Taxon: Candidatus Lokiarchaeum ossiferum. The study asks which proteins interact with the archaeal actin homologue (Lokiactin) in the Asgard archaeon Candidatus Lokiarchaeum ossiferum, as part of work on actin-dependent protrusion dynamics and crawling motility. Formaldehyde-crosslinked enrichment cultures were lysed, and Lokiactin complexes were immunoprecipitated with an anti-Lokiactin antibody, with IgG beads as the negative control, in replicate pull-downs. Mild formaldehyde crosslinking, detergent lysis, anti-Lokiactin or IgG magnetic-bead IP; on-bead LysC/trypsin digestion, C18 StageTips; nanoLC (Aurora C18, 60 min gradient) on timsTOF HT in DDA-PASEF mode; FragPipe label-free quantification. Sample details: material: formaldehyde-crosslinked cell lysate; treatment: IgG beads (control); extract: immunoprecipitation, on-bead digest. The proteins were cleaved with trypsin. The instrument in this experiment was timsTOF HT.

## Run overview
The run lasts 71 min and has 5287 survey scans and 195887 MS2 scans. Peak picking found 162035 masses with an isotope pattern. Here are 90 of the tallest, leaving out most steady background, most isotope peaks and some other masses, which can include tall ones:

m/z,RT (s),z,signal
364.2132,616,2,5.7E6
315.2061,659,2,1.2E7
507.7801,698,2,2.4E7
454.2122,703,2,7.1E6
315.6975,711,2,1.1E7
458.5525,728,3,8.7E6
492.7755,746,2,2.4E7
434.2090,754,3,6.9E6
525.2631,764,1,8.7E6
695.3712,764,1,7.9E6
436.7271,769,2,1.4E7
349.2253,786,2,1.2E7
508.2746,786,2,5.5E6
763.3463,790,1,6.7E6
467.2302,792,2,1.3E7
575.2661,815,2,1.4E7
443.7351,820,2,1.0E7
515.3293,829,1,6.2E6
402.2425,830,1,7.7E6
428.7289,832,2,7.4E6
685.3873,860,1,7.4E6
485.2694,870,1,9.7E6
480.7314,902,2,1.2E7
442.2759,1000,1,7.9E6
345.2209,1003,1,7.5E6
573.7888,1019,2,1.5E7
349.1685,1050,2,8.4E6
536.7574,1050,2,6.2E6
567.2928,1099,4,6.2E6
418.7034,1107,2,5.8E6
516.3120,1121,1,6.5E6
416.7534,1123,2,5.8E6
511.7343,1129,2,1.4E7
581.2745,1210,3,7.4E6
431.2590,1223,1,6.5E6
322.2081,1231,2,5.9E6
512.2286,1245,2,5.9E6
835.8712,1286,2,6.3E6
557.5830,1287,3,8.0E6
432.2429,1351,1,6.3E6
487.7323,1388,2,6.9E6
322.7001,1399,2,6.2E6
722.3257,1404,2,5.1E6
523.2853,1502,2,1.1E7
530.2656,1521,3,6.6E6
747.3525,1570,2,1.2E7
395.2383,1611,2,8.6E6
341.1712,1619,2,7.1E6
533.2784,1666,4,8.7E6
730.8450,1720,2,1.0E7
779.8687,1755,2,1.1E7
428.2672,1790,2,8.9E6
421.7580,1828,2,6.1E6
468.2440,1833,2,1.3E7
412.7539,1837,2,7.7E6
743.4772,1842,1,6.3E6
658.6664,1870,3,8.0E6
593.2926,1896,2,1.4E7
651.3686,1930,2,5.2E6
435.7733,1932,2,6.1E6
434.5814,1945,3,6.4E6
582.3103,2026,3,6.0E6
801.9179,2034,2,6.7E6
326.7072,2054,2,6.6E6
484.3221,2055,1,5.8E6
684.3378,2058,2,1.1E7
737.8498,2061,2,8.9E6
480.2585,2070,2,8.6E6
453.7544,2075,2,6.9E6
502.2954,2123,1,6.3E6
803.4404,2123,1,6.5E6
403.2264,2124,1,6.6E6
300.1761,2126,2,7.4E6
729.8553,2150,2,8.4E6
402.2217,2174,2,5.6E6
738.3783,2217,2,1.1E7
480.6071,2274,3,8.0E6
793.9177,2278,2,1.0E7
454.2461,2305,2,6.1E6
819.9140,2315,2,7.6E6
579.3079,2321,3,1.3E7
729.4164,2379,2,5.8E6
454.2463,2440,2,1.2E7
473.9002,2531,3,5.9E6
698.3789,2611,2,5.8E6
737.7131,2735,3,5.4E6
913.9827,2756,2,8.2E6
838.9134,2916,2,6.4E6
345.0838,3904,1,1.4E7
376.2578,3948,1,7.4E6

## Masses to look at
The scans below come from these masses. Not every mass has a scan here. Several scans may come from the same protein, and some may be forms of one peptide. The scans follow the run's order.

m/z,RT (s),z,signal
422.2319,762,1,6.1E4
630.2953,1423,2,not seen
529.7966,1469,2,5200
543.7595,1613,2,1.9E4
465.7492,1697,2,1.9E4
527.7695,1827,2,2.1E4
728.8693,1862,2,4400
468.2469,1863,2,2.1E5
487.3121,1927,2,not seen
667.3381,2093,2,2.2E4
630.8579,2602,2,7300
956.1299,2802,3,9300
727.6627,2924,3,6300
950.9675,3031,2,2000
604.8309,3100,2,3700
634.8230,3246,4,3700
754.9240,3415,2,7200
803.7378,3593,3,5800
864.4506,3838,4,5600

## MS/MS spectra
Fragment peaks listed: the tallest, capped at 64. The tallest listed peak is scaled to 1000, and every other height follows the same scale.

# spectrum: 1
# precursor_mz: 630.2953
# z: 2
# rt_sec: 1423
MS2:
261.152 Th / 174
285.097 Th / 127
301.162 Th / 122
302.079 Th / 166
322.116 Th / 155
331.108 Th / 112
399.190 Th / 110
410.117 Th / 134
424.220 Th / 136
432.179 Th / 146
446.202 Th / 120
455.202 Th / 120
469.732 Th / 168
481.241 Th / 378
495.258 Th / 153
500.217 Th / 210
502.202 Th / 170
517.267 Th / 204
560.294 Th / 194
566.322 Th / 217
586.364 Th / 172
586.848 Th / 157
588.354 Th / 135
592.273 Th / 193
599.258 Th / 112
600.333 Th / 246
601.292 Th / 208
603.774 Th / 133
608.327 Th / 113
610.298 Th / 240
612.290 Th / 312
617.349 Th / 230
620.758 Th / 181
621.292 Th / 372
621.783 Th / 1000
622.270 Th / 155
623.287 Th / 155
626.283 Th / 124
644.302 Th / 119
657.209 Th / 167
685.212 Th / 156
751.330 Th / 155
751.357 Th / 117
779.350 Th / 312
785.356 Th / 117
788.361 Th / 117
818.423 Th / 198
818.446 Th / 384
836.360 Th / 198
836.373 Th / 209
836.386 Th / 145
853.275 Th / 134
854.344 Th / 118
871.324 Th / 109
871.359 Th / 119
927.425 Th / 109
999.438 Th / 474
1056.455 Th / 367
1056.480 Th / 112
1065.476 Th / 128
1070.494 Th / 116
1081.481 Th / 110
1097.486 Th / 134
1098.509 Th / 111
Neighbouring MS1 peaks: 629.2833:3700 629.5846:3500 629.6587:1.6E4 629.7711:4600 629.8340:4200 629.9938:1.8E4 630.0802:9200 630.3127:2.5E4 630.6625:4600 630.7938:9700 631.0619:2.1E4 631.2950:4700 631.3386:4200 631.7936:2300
Rank 1: RWESGYGYGGK
Match probability: 99%
Labelled peaks: 261.15 y3, 424.22 y4, 455.20 b3-NH3, 481.24 y5, 500.22 b8^2, 599.26 b5-NH3, 621.29 precursor-H2O^2, 621.78 precursor-NH3^2, 644.30 y6, 751.36 a6, 779.35 b6, 788.36 y8, 836.37 b7, 999.44 b8, 1056.46 b9

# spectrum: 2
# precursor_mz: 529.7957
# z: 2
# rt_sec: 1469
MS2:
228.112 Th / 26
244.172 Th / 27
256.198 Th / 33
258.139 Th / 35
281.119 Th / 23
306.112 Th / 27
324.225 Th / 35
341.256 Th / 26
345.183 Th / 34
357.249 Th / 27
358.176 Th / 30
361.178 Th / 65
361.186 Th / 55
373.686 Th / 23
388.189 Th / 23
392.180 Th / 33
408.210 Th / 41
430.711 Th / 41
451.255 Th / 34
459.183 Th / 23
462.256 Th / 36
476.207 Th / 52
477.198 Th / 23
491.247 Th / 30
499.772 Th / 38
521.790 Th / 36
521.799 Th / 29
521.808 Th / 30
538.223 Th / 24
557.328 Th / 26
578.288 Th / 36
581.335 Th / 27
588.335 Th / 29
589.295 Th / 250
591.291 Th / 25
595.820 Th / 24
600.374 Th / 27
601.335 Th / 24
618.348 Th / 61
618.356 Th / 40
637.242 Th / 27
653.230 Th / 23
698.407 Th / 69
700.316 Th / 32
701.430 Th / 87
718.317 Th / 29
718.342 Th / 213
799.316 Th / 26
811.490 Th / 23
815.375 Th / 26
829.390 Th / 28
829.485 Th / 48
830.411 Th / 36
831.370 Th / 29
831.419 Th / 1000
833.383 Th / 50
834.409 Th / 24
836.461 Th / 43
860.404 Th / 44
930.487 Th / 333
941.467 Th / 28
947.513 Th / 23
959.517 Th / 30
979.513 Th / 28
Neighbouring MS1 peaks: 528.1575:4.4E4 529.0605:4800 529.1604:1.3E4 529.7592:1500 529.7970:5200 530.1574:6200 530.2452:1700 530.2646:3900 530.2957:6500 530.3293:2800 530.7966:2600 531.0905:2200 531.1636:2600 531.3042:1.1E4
Rank 1: KVLEIDGER
Match probability: 99%
Labelled peaks: 324.23 b3-NH3, 341.26 b3, 361.19 y3, 459.18 y4-NH3, 476.21 y4, 589.30 y5, 698.41 b6, 700.32 y6-H2O, 718.34 y6, 831.42 y7, 930.49 y8

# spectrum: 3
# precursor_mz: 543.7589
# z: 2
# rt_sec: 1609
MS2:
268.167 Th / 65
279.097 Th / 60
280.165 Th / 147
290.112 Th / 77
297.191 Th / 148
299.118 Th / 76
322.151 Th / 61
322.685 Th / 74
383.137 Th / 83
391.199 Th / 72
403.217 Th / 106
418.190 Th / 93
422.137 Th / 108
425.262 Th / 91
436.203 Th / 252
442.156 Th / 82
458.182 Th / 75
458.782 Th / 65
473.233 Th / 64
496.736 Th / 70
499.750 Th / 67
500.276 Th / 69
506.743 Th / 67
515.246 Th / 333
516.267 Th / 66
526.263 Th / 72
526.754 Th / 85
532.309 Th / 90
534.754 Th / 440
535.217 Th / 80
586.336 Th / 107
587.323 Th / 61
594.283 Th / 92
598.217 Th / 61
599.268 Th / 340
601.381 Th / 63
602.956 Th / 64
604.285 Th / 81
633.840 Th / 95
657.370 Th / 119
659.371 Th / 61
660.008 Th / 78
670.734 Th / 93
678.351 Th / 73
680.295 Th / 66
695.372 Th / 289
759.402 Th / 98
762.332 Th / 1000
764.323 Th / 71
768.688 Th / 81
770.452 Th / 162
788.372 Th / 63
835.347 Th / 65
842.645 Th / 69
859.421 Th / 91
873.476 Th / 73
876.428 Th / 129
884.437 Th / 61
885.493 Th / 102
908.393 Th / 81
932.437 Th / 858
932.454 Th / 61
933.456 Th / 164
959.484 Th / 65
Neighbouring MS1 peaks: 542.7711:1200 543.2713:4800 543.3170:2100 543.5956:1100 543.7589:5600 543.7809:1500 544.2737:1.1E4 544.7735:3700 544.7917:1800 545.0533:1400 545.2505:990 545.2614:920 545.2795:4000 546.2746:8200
Rank 1: GPGLYYDSSK
Match probability: 99%
Labelled peaks: 268.17 internal PGL, 279.10 internal YD, 418.19 y4-H2O, 436.20 y4, 515.25 y9^2, 534.75 precursor-H2O^2, 599.27 y5, 762.33 y6, 932.44 y8

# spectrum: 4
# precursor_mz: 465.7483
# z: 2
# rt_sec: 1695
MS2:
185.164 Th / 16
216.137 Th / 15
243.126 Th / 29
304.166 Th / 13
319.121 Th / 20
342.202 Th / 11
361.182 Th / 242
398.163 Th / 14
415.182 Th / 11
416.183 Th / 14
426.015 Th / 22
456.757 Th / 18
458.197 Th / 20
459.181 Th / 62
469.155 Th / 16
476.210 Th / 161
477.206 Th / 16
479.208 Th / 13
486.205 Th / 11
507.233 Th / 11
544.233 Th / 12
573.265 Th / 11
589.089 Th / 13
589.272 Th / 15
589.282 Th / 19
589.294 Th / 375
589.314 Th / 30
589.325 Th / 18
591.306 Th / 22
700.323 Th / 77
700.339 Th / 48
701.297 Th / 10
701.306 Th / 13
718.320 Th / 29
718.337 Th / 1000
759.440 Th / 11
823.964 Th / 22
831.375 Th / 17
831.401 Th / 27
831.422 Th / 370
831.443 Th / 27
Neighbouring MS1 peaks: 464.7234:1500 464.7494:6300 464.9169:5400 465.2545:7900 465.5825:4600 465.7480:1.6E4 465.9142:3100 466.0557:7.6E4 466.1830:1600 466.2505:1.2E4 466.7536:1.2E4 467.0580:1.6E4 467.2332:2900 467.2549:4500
Against scan 2, this peptide measures about 128.09 Da lighter. Recurring here: that scan's y3, y4, y5, y6 and y7.
Rank 1: VLEIDGER
Match probability: 99%
Labelled peaks: 185.16 a2, 342.20 b3, 361.18 y3, 415.18 internal EIDG, 458.20 y4-H2O, 459.18 y4-NH3, 476.21 y4, 589.29 y5, 700.32 y6-H2O, 701.31 y6-NH3, 718.34 y6, 831.42 y7

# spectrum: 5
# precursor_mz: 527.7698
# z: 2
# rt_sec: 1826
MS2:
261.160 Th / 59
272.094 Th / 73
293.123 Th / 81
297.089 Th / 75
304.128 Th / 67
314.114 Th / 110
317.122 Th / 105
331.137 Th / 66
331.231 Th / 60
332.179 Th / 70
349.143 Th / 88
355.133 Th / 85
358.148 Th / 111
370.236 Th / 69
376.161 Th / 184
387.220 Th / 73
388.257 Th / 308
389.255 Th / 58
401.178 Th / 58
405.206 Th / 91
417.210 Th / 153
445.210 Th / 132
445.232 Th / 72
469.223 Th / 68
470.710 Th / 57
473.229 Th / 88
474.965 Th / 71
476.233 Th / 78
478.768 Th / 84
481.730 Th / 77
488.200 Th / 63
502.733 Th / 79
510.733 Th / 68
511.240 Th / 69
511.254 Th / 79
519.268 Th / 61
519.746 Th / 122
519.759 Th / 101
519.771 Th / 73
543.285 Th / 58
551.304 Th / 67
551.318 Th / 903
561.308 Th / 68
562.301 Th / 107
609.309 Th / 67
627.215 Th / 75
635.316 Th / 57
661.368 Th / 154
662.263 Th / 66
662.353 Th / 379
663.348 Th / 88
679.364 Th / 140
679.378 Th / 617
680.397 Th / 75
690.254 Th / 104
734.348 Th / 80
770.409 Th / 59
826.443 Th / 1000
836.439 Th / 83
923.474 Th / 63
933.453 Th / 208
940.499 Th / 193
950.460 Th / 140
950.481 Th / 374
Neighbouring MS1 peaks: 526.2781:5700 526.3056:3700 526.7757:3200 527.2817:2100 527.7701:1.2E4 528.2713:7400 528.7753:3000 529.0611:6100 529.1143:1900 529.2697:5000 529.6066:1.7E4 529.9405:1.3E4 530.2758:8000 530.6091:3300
Rank 1: NNFQYGLAK
Match probability: 99%
Labelled peaks: 331.23 y3, 358.15 b3-H2O, 376.16 b3, 388.26 y4, 405.21 y7-NH3^2, 551.32 y5, 662.35 y6-NH3, 679.38 y6, 826.44 y7, 923.47 y8-NH3, 940.50 y8

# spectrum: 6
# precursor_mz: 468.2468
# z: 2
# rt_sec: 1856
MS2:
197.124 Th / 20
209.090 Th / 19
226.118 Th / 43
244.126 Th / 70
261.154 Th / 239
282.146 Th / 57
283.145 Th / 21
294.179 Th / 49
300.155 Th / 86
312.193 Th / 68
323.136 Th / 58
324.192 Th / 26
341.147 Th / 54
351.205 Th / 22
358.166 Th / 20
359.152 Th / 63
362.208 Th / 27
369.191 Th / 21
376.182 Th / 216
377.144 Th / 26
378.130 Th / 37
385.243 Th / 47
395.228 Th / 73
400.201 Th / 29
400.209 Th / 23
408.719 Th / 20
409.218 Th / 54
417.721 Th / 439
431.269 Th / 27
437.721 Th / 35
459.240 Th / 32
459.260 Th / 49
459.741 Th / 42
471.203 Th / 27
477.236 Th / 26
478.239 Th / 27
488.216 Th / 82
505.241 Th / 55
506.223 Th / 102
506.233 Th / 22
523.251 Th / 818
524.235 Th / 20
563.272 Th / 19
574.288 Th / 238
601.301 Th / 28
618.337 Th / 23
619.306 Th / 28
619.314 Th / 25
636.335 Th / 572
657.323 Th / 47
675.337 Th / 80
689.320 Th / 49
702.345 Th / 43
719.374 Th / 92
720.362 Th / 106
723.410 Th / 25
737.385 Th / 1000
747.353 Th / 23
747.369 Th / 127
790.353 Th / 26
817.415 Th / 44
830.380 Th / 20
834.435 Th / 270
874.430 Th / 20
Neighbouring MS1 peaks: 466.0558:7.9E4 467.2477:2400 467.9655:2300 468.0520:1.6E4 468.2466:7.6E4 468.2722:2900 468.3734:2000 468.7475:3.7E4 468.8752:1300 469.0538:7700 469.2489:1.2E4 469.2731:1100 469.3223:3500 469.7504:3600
Rank 1: TIFDPSQK
Match probability: 85%
Labelled peaks: 362.21 b3, 408.72 y7-H2O^2, 417.72 y7^2, 459.24 precursor-H2O^2, 459.26 y4, 477.24 b4, 574.29 b5, 817.42 y7-NH3, 834.44 y7

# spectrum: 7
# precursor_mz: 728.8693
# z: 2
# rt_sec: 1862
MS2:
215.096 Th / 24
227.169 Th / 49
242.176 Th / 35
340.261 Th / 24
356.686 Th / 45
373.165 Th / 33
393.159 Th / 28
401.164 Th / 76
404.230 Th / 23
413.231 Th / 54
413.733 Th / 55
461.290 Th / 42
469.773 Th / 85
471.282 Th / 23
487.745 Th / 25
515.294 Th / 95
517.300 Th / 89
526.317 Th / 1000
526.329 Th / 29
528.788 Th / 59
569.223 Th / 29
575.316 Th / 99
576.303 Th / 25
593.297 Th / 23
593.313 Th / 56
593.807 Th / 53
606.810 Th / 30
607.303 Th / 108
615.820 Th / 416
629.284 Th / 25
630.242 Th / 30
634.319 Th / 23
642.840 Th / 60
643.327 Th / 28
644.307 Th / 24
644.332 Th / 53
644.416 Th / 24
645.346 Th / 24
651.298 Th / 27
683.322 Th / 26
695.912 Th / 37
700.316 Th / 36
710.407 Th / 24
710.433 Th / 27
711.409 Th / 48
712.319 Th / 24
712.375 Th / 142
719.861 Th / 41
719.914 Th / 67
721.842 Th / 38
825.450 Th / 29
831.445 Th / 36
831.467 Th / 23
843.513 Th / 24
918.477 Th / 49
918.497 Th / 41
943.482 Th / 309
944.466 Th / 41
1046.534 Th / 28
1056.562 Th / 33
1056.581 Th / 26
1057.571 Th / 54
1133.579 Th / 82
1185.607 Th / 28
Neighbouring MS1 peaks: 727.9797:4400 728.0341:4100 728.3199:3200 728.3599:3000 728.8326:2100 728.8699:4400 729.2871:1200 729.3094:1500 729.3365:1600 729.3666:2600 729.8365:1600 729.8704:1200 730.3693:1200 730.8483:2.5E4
Rank 1: GDVELGEIEKPDR
Match probability: 99%
Labelled peaks: 401.16 b4, 515.29 y4, 528.79 y9^2, 593.31 y10^2, 634.32 y11-NH3^2, 642.84 y11^2, 644.33 y5, 700.32 b7, 719.86 precursor-H2O^2, 943.48 y8, 1056.56 y9, 1185.61 y10

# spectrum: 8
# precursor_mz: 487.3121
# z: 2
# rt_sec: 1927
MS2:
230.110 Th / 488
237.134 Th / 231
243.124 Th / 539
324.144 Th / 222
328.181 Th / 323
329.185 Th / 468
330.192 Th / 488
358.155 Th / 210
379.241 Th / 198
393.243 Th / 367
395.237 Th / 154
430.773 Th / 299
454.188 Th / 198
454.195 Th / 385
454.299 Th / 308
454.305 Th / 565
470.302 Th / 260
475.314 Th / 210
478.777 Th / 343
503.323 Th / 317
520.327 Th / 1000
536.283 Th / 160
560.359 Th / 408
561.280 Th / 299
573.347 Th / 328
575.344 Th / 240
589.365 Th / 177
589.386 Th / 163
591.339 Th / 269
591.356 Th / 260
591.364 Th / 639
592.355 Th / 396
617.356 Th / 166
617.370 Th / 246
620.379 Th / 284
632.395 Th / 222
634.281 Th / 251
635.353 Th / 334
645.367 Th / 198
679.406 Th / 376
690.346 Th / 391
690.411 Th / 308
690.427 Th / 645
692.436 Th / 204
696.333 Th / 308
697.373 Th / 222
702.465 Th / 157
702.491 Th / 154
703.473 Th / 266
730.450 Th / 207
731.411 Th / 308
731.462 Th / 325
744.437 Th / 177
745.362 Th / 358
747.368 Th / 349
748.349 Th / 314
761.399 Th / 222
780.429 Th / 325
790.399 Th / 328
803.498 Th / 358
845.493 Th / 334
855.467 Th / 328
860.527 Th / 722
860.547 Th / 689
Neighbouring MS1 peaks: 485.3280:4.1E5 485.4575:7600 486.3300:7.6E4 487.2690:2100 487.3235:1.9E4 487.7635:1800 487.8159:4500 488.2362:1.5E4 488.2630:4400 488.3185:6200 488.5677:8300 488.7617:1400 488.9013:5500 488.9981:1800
Rank 1: LGLVHPLPK
Match probability: 99%
Labelled peaks: 430.77 y8^2, 454.31 y4, 520.33 b5, 591.36 y5, 617.37 b6, 690.43 y6, 702.47 a7, 730.45 b7, 803.50 y7, 860.53 y8

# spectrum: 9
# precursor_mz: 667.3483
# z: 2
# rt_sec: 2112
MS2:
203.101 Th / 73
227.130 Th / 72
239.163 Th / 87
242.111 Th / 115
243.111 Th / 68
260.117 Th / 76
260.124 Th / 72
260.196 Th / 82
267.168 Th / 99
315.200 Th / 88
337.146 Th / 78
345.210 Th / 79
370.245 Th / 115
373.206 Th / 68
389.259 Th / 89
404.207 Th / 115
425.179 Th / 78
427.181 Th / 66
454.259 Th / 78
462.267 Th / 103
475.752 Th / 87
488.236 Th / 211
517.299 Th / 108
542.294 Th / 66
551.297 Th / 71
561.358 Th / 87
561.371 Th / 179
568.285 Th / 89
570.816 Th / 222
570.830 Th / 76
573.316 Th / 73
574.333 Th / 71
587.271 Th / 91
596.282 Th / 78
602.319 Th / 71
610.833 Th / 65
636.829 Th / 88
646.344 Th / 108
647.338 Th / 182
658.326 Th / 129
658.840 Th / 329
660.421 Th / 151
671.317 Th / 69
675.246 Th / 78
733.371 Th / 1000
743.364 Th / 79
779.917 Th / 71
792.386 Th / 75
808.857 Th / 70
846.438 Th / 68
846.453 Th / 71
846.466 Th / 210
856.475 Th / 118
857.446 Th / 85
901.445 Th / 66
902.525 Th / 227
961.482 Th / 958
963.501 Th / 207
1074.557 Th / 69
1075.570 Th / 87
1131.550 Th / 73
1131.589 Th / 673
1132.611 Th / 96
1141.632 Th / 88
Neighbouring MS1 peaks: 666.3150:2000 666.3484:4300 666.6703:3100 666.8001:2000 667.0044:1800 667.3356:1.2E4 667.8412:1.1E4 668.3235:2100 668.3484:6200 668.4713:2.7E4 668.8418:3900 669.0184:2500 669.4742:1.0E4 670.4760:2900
Rank 1: TTGIDISEEQIK
Match probability: 99%
Labelled peaks: 203.10 b2, 242.11 b3-H2O, 260.12 b3, 260.20 y2, 345.21 a4, 370.25 y3-H2O, 373.21 b4, 488.24 b5, 517.30 y4, 646.34 y5, 658.84 precursor-NH3^2, 733.37 y6, 846.45 y7, 961.48 y8, 1074.56 y9, 1131.59 y10

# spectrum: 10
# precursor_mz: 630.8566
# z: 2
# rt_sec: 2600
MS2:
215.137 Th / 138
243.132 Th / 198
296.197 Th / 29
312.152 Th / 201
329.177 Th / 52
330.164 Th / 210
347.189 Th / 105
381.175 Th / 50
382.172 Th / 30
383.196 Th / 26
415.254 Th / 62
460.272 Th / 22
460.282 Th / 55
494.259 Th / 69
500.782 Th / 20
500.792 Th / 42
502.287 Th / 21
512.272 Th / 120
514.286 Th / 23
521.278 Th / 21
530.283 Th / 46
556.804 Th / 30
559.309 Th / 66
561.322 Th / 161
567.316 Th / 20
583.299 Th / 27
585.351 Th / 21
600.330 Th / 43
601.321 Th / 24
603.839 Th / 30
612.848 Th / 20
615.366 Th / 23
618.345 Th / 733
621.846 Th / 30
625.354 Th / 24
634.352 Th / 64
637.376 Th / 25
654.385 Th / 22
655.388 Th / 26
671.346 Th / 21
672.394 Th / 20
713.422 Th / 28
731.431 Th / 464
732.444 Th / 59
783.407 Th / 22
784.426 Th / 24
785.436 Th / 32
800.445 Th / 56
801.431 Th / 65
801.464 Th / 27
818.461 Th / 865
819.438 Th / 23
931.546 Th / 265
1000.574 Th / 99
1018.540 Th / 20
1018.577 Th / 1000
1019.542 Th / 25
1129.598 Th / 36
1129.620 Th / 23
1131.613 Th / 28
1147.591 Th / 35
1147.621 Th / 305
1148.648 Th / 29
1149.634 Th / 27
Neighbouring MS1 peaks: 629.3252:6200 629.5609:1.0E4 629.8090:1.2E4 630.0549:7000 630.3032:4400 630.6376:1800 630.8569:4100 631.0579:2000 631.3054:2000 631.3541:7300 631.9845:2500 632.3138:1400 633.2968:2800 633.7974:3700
Rank 1: IESLSLGTIEAK
Match probability: 99%
Labelled peaks: 215.14 a2, 243.13 b2, 312.15 b3-H2O, 329.18 y3-H2O, 330.16 b3, 347.19 y3, 460.27 y4, 500.79 y10-H2O^2, 502.29 a5, 512.27 b5-H2O, 530.28 b5, 561.32 y5, 600.33 y6-H2O, 601.32 y6-NH3, 618.35 y6, 621.85 precursor-H2O^2, 625.35 b6-H2O, 713.42 y7-H2O, 731.43 y7, 800.45 y8-H2O, 801.43 b8, 818.46 y8, 931.55 y9, 1000.57 y10-H2O, 1018.58 y10, 1129.62 y11-H2O, 1147.62 y11

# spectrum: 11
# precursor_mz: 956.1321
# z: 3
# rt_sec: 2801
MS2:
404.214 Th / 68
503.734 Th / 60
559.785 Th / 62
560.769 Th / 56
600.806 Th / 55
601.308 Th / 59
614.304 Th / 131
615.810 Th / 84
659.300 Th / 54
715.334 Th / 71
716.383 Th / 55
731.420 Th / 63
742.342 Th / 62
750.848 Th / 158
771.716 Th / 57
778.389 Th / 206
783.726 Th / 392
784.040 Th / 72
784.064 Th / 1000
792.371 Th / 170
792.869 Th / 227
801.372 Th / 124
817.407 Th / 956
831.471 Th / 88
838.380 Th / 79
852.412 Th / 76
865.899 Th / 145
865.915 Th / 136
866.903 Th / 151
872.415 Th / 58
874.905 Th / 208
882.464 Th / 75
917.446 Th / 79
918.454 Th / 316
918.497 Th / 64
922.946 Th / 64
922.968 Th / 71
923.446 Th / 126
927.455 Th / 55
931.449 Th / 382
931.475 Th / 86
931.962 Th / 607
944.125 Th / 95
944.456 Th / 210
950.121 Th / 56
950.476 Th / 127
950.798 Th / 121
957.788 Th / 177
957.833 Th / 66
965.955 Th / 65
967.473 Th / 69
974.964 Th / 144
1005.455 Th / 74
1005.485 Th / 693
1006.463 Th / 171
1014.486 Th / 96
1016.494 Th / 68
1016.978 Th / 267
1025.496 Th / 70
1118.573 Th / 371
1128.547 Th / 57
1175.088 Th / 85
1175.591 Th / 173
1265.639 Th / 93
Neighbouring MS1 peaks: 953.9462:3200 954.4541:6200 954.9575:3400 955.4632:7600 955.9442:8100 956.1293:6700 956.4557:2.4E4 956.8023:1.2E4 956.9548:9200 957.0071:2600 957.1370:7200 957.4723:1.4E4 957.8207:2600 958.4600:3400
Rank 1: MHYVQNQLGGVSDATFISTPDETISR
Match probability: 90%
Labelled peaks: 559.79 y10^2, 614.30 b11^2, 659.30 b5, 715.33 b13^2, 742.34 b14-NH3^2, 750.85 b14^2, 792.37 b15-H2O^2, 792.87 b15-NH3^2, 801.37 b15^2, 817.41 y7, 865.90 b16-H2O^2, 874.91 b16^2, 918.45 y8, 922.95 b17-NH3^2, 923.45 b17-NH3^2 iso1, 931.45 b17^2, 950.12 precursor-H2O^3, 965.96 b18-H2O^2, 974.96 b18^2, 1005.49 y9, 1014.49 b8, 1016.49 b19-H2O^2, 1016.98 b19-NH3^2, 1025.50 b19^2, 1118.57 y10, 1128.55 b10, 1265.64 y11

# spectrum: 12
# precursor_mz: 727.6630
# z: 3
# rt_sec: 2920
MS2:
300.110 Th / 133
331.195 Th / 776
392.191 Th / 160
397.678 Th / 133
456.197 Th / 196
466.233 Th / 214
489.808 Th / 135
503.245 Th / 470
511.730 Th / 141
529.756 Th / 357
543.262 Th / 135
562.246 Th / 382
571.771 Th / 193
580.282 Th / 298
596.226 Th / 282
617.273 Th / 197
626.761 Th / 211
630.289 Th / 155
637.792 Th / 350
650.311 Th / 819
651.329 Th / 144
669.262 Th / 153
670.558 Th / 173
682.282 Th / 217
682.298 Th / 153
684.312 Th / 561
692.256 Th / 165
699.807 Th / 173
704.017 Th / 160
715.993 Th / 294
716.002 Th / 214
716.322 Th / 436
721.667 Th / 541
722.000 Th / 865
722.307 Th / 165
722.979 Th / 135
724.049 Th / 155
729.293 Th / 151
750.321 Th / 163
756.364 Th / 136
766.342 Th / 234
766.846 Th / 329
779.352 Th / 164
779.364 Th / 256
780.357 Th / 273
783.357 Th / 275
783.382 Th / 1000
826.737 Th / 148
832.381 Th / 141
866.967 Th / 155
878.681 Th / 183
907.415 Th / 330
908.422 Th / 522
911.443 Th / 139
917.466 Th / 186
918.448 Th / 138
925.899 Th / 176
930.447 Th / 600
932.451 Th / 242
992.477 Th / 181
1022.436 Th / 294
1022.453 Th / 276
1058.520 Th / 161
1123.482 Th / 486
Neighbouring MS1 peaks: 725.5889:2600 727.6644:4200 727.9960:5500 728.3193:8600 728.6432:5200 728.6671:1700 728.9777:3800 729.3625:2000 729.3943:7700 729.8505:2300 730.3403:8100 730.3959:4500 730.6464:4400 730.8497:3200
Rank 1: GNHFIDVFQTDQEFGDPSK
Match probability: 99%
Labelled peaks: 331.20 y3, 392.19 b7^2, 456.20 b4, 503.25 y5, 511.73 y9^2, 529.76 b9^2, 562.25 y10^2, 571.77 b10-NH3^2, 580.28 b10^2, 617.27 y11-H2O^2, 637.79 b11^2, 650.31 y6, 684.31 b6, 699.81 y12^2, 721.67 precursor-H2O^3, 722.00 precursor-NH3^3, 766.34 b13^2, 766.85 b13^2 iso1, 779.35 y7, 783.38 b7, 907.42 y8, 925.90 b16^2, 930.45 b8, 1022.44 y9, 1058.52 b9, 1123.48 y10

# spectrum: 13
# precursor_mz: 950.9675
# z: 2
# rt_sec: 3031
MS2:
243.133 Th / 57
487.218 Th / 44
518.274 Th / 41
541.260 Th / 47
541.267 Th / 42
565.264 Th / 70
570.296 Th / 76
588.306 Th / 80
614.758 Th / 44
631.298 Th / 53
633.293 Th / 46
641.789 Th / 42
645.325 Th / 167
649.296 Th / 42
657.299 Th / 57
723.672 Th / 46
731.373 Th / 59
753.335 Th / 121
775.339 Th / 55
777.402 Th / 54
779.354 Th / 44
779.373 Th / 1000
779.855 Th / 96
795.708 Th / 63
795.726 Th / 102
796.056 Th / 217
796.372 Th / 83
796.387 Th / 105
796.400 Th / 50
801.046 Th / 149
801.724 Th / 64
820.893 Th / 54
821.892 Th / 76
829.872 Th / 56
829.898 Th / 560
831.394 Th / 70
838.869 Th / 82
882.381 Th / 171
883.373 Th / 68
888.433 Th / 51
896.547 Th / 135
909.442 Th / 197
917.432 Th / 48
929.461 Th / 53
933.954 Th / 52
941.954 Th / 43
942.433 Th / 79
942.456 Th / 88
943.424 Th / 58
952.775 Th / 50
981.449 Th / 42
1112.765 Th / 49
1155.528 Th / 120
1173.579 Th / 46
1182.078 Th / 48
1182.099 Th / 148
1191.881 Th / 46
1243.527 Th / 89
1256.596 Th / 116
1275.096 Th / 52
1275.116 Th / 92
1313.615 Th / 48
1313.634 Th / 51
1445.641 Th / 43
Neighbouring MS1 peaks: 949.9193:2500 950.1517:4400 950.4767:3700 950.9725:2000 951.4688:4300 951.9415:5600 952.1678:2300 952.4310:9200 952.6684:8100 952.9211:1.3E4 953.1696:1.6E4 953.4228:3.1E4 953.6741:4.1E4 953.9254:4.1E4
Rank 1: IETPFGPSYYLDGTNAR
Match probability: 99%
Labelled peaks: 243.13 b2, 518.27 y5, 570.30 b5-H2O, 588.31 b5, 633.29 y6, 645.33 b6, 649.30 internal PFGPSY, 657.30 y12^2, 779.37 y14^2, 820.89 y15-H2O^2, 829.90 y15^2, 909.44 y8, 941.95 precursor-H2O^2, 942.43 precursor-NH3^2, 942.46 precursor-H2O^2 iso1, 1155.53 b10, 1256.60 y11, 1313.62 y12

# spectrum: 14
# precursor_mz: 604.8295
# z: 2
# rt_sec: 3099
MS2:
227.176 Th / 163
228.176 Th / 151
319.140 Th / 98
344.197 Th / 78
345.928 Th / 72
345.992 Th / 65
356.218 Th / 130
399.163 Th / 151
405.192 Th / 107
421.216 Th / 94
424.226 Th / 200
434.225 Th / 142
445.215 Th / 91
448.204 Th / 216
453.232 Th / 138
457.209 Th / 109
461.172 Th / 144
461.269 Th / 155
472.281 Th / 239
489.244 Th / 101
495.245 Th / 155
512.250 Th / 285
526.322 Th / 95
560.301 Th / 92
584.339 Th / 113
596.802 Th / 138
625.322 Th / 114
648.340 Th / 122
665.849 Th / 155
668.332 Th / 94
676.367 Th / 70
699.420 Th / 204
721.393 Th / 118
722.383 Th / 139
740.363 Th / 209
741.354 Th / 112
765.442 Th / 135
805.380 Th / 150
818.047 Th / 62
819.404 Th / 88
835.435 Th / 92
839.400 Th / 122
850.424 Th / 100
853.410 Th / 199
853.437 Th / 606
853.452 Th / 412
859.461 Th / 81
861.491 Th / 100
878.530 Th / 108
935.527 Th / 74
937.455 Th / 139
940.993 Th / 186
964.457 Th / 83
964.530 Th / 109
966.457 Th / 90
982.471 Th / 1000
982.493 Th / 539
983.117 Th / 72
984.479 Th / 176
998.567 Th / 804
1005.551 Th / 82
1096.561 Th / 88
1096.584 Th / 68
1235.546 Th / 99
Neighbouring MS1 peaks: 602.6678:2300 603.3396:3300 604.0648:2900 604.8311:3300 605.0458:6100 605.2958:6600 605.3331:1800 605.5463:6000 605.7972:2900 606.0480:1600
Rank 1: LIEIDLLHEN
Match probability: 99%
Labelled peaks: 227.18 b2, 356.22 b3, 399.16 y3, 512.25 y4, 584.34 b5, 625.32 y5, 740.36 y6, 835.44 y7-H2O, 853.44 y7, 964.46 y8-H2O, 982.49 y8

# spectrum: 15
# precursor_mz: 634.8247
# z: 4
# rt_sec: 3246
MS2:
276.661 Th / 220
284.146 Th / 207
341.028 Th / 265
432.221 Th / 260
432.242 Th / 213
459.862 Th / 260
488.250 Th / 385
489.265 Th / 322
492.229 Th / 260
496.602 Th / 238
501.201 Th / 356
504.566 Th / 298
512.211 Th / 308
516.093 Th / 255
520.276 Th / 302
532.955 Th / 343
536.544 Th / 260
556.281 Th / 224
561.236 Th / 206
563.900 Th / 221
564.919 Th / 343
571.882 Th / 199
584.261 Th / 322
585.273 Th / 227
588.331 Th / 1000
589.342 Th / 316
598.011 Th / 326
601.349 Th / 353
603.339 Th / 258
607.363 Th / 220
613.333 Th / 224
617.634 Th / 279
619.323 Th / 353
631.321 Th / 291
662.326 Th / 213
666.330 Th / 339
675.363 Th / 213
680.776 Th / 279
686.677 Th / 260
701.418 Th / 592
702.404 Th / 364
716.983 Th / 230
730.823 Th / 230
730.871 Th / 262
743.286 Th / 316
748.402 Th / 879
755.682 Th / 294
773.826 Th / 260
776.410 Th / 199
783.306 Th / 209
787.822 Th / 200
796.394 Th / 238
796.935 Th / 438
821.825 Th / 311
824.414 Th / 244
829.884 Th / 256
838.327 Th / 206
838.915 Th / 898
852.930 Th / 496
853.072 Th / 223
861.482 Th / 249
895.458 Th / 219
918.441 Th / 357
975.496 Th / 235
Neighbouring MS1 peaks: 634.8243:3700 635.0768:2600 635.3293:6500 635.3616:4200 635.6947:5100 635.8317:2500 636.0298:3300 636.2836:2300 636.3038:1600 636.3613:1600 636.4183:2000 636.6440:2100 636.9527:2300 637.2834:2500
Rank 1: KDPFIFIDTKPNAC(+57.02)GMLVGGLDK
Match probability: 99%
Labelled peaks: 432.24 y4, 488.25 b4, 489.27 y5, 496.60 b13^3, 588.33 y6, 603.34 b10^2, 666.33 y13^2, 701.42 y7, 748.40 b6, 824.41 b14^2, 829.88 y16-NH3^2, 852.93 b15^2, 861.48 b7, 918.44 b16^2

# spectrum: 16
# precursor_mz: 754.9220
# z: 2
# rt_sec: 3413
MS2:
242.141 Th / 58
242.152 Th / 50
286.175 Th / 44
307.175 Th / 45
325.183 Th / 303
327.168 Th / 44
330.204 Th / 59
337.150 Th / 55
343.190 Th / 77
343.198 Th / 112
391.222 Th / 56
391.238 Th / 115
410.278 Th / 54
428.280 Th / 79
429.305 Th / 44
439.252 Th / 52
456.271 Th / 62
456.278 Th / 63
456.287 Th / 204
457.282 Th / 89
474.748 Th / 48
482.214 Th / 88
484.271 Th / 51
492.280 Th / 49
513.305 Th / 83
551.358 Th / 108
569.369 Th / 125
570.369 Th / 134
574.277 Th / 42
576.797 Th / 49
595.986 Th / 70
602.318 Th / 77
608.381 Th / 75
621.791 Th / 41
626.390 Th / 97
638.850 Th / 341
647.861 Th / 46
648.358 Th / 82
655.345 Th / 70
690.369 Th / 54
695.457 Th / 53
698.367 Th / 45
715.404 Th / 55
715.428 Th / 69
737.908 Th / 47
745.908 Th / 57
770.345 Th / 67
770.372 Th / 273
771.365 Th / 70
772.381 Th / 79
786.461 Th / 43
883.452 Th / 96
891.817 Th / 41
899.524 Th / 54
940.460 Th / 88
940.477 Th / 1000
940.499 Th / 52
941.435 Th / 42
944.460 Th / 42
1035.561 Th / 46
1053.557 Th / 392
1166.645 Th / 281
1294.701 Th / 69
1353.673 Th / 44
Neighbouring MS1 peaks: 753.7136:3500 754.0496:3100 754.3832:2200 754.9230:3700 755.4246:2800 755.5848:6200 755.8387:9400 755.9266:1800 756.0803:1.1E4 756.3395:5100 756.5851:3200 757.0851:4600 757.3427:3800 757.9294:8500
Rank 1: ITQLLGIDYTPFK
Match probability: 99%
Labelled peaks: 242.15 internal QL, 325.18 b3-H2O, 343.20 b3, 391.24 y3, 439.25 b4-NH3, 456.28 b4, 492.28 y4, 551.36 b5-H2O, 569.37 b5, 608.38 b6-H2O, 626.39 b6, 638.85 y11-H2O^2, 647.86 y11^2, 655.35 y5, 698.37 y12^2, 745.91 precursor-H2O^2, 770.37 y6, 883.45 y7, 940.48 y8, 1035.56 y9-H2O, 1053.56 y9, 1166.65 y10, 1294.70 y11

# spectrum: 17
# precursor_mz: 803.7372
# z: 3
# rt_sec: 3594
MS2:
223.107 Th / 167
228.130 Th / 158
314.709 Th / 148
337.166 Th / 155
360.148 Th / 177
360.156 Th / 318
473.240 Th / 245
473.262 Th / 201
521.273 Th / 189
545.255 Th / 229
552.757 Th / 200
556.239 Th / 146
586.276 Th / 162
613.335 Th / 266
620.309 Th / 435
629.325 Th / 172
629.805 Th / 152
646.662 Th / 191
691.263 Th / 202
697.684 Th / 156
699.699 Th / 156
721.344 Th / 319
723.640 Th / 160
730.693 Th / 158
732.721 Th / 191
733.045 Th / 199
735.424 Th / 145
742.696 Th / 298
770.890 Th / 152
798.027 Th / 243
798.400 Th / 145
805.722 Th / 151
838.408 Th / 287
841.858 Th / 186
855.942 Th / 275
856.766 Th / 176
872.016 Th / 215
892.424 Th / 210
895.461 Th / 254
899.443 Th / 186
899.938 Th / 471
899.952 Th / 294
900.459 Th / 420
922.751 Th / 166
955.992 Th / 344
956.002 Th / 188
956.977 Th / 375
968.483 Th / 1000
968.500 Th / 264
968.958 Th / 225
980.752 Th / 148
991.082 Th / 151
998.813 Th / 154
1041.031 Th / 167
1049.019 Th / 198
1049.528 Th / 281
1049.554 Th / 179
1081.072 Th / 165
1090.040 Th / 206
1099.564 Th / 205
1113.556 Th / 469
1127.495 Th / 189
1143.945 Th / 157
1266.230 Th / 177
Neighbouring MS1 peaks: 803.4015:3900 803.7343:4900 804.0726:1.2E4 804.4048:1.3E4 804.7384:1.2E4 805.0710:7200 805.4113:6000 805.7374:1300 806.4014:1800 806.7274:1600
Rank 1: DPFIFIDTKPNAC(+57.02)GMLVGGLDK at M+1
Match probability: 45%
Labelled peaks: 360.16 b3, 473.24 b4, 620.31 b5, 838.41 y16^2, 968.48 y18^2, 1049.53 y10, 1090.04 y20-NH3^2

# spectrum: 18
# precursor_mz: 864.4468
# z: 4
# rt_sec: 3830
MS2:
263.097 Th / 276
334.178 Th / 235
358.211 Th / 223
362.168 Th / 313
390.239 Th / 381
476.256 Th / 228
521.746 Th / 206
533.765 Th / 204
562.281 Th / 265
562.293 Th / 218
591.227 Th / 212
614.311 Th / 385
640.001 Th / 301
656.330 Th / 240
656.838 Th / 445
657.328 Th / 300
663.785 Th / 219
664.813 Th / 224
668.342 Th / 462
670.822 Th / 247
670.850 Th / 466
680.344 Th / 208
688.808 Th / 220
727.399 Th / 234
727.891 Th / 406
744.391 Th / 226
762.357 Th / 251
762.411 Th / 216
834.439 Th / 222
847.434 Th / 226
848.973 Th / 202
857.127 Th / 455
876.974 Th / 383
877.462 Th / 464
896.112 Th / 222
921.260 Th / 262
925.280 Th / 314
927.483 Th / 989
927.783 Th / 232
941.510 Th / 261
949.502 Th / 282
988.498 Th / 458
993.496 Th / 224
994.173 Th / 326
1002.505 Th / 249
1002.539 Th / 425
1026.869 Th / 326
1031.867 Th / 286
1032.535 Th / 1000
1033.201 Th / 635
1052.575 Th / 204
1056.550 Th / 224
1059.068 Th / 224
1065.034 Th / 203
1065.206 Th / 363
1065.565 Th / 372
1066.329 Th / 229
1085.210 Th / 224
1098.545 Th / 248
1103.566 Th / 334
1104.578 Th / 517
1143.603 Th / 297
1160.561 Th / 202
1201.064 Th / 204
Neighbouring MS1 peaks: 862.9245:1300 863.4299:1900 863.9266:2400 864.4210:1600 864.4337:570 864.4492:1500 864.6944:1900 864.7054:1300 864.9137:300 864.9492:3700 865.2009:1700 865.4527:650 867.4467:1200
Rank 1: FDVISNPMHQGLLSYGEILLGAQHITDDSRK
Match probability: 90%
Labelled peaks: 334.18 a3, 362.17 b3, 390.24 y3, 562.29 b5, 614.31 y11^2, 668.34 y18^3, 670.85 y12^2, 727.40 y13^2, 834.44 y7, 876.97 y16^2, 949.50 y17-H2O^2, 993.50 y18-NH3^2, 994.17 y27^3, 1031.87 y28^3, 1103.57 b30^3, 1143.60 y21^2

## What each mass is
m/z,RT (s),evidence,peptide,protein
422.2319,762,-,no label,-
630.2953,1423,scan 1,RWESGYGYGGK,Uncharacterized protein (A0ABY6HQJ0)
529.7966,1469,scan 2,KVLEIDGER,Uncharacterized protein (A0ABY6HQJ0)
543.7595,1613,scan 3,GPGLYYDSSK,Uncharacterized protein (A0ABY6HQJ0)
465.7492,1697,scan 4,VLEIDGER,Uncharacterized protein (A0ABY6HQJ0)
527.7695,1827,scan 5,NNFQYGLAK,Uncharacterized protein (A0ABY6HQJ0)
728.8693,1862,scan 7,GDVELGEIEKPDR,Indolepyruvate oxidoreductase subunit IorA (A0ABY6I2C8)
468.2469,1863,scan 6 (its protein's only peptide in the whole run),TIFDPSQK,Tetratricopeptide repeat protein (A0ABY6HQ48) (rests on one peptide)
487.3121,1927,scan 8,LGLVHPLPK,Indolepyruvate oxidoreductase subunit IorA (A0ABY6I2C8)
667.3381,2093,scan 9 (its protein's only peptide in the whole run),TTGIDISEEQIK,"2-methoxy-6-polyprenyl-1,4-benzoquinol methylase, mitochondrial (A0ABY6HTP7) (rests on one peptide)"
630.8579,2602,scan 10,IESLSLGTIEAK,Uncharacterized protein (A0ABY6HQJ0)
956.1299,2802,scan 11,MHYVQNQLGGVSDATFISTPDETISR,Uncharacterized protein (A0ABY6HQJ0)
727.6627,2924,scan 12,GNHFIDVFQTDQEFGDPSK,Uncharacterized protein (A0ABY6HQJ0)
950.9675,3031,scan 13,IETPFGPSYYLDGTNAR,Uncharacterized protein (A0ABY6HQJ0)
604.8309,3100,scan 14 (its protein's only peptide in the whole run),LIEIDLLHEN,Uncharacterized protein (A0ABY6HZU2) (rests on one peptide)
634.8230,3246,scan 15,KDPFIFIDTKPNAC(+57.02)GMLVGGLDK,Uncharacterized protein (A0ABY6HQJ0)
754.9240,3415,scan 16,ITQLLGIDYTPFK,Indolepyruvate oxidoreductase subunit IorA (A0ABY6I2C8)
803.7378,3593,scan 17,DPFIFIDTKPNAC(+57.02)GMLVGGLDK at M+1 (only a guess),"Uncharacterized protein (A0ABY6HQJ0), if the peptide is right"
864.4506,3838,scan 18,FDVISNPMHQGLLSYGEILLGAQHITDDSRK,Uncharacterized protein (A0ABY6HQJ0)

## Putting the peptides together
- Scans 1, 2, 3, 4, 5, 10, 11, 12, 13, 15 and 18: 11 peptides of Uncharacterized protein (NEF87_002058, A0ABY6HQJ0). These scans cover residues 35-69, 73-83, 90-112, 145-163, 185-194, 203-219, 247-277, 343-351 and 385-396 of its 405 residues. Scan 17 may belong here too.
- Scans 7, 8 and 16: 3 peptides of Indolepyruvate oxidoreductase subunit IorA (NEF87_005012, A0ABY6I2C8). These scans cover residues 186-198, 284-292 and 354-366 of its 636 residues.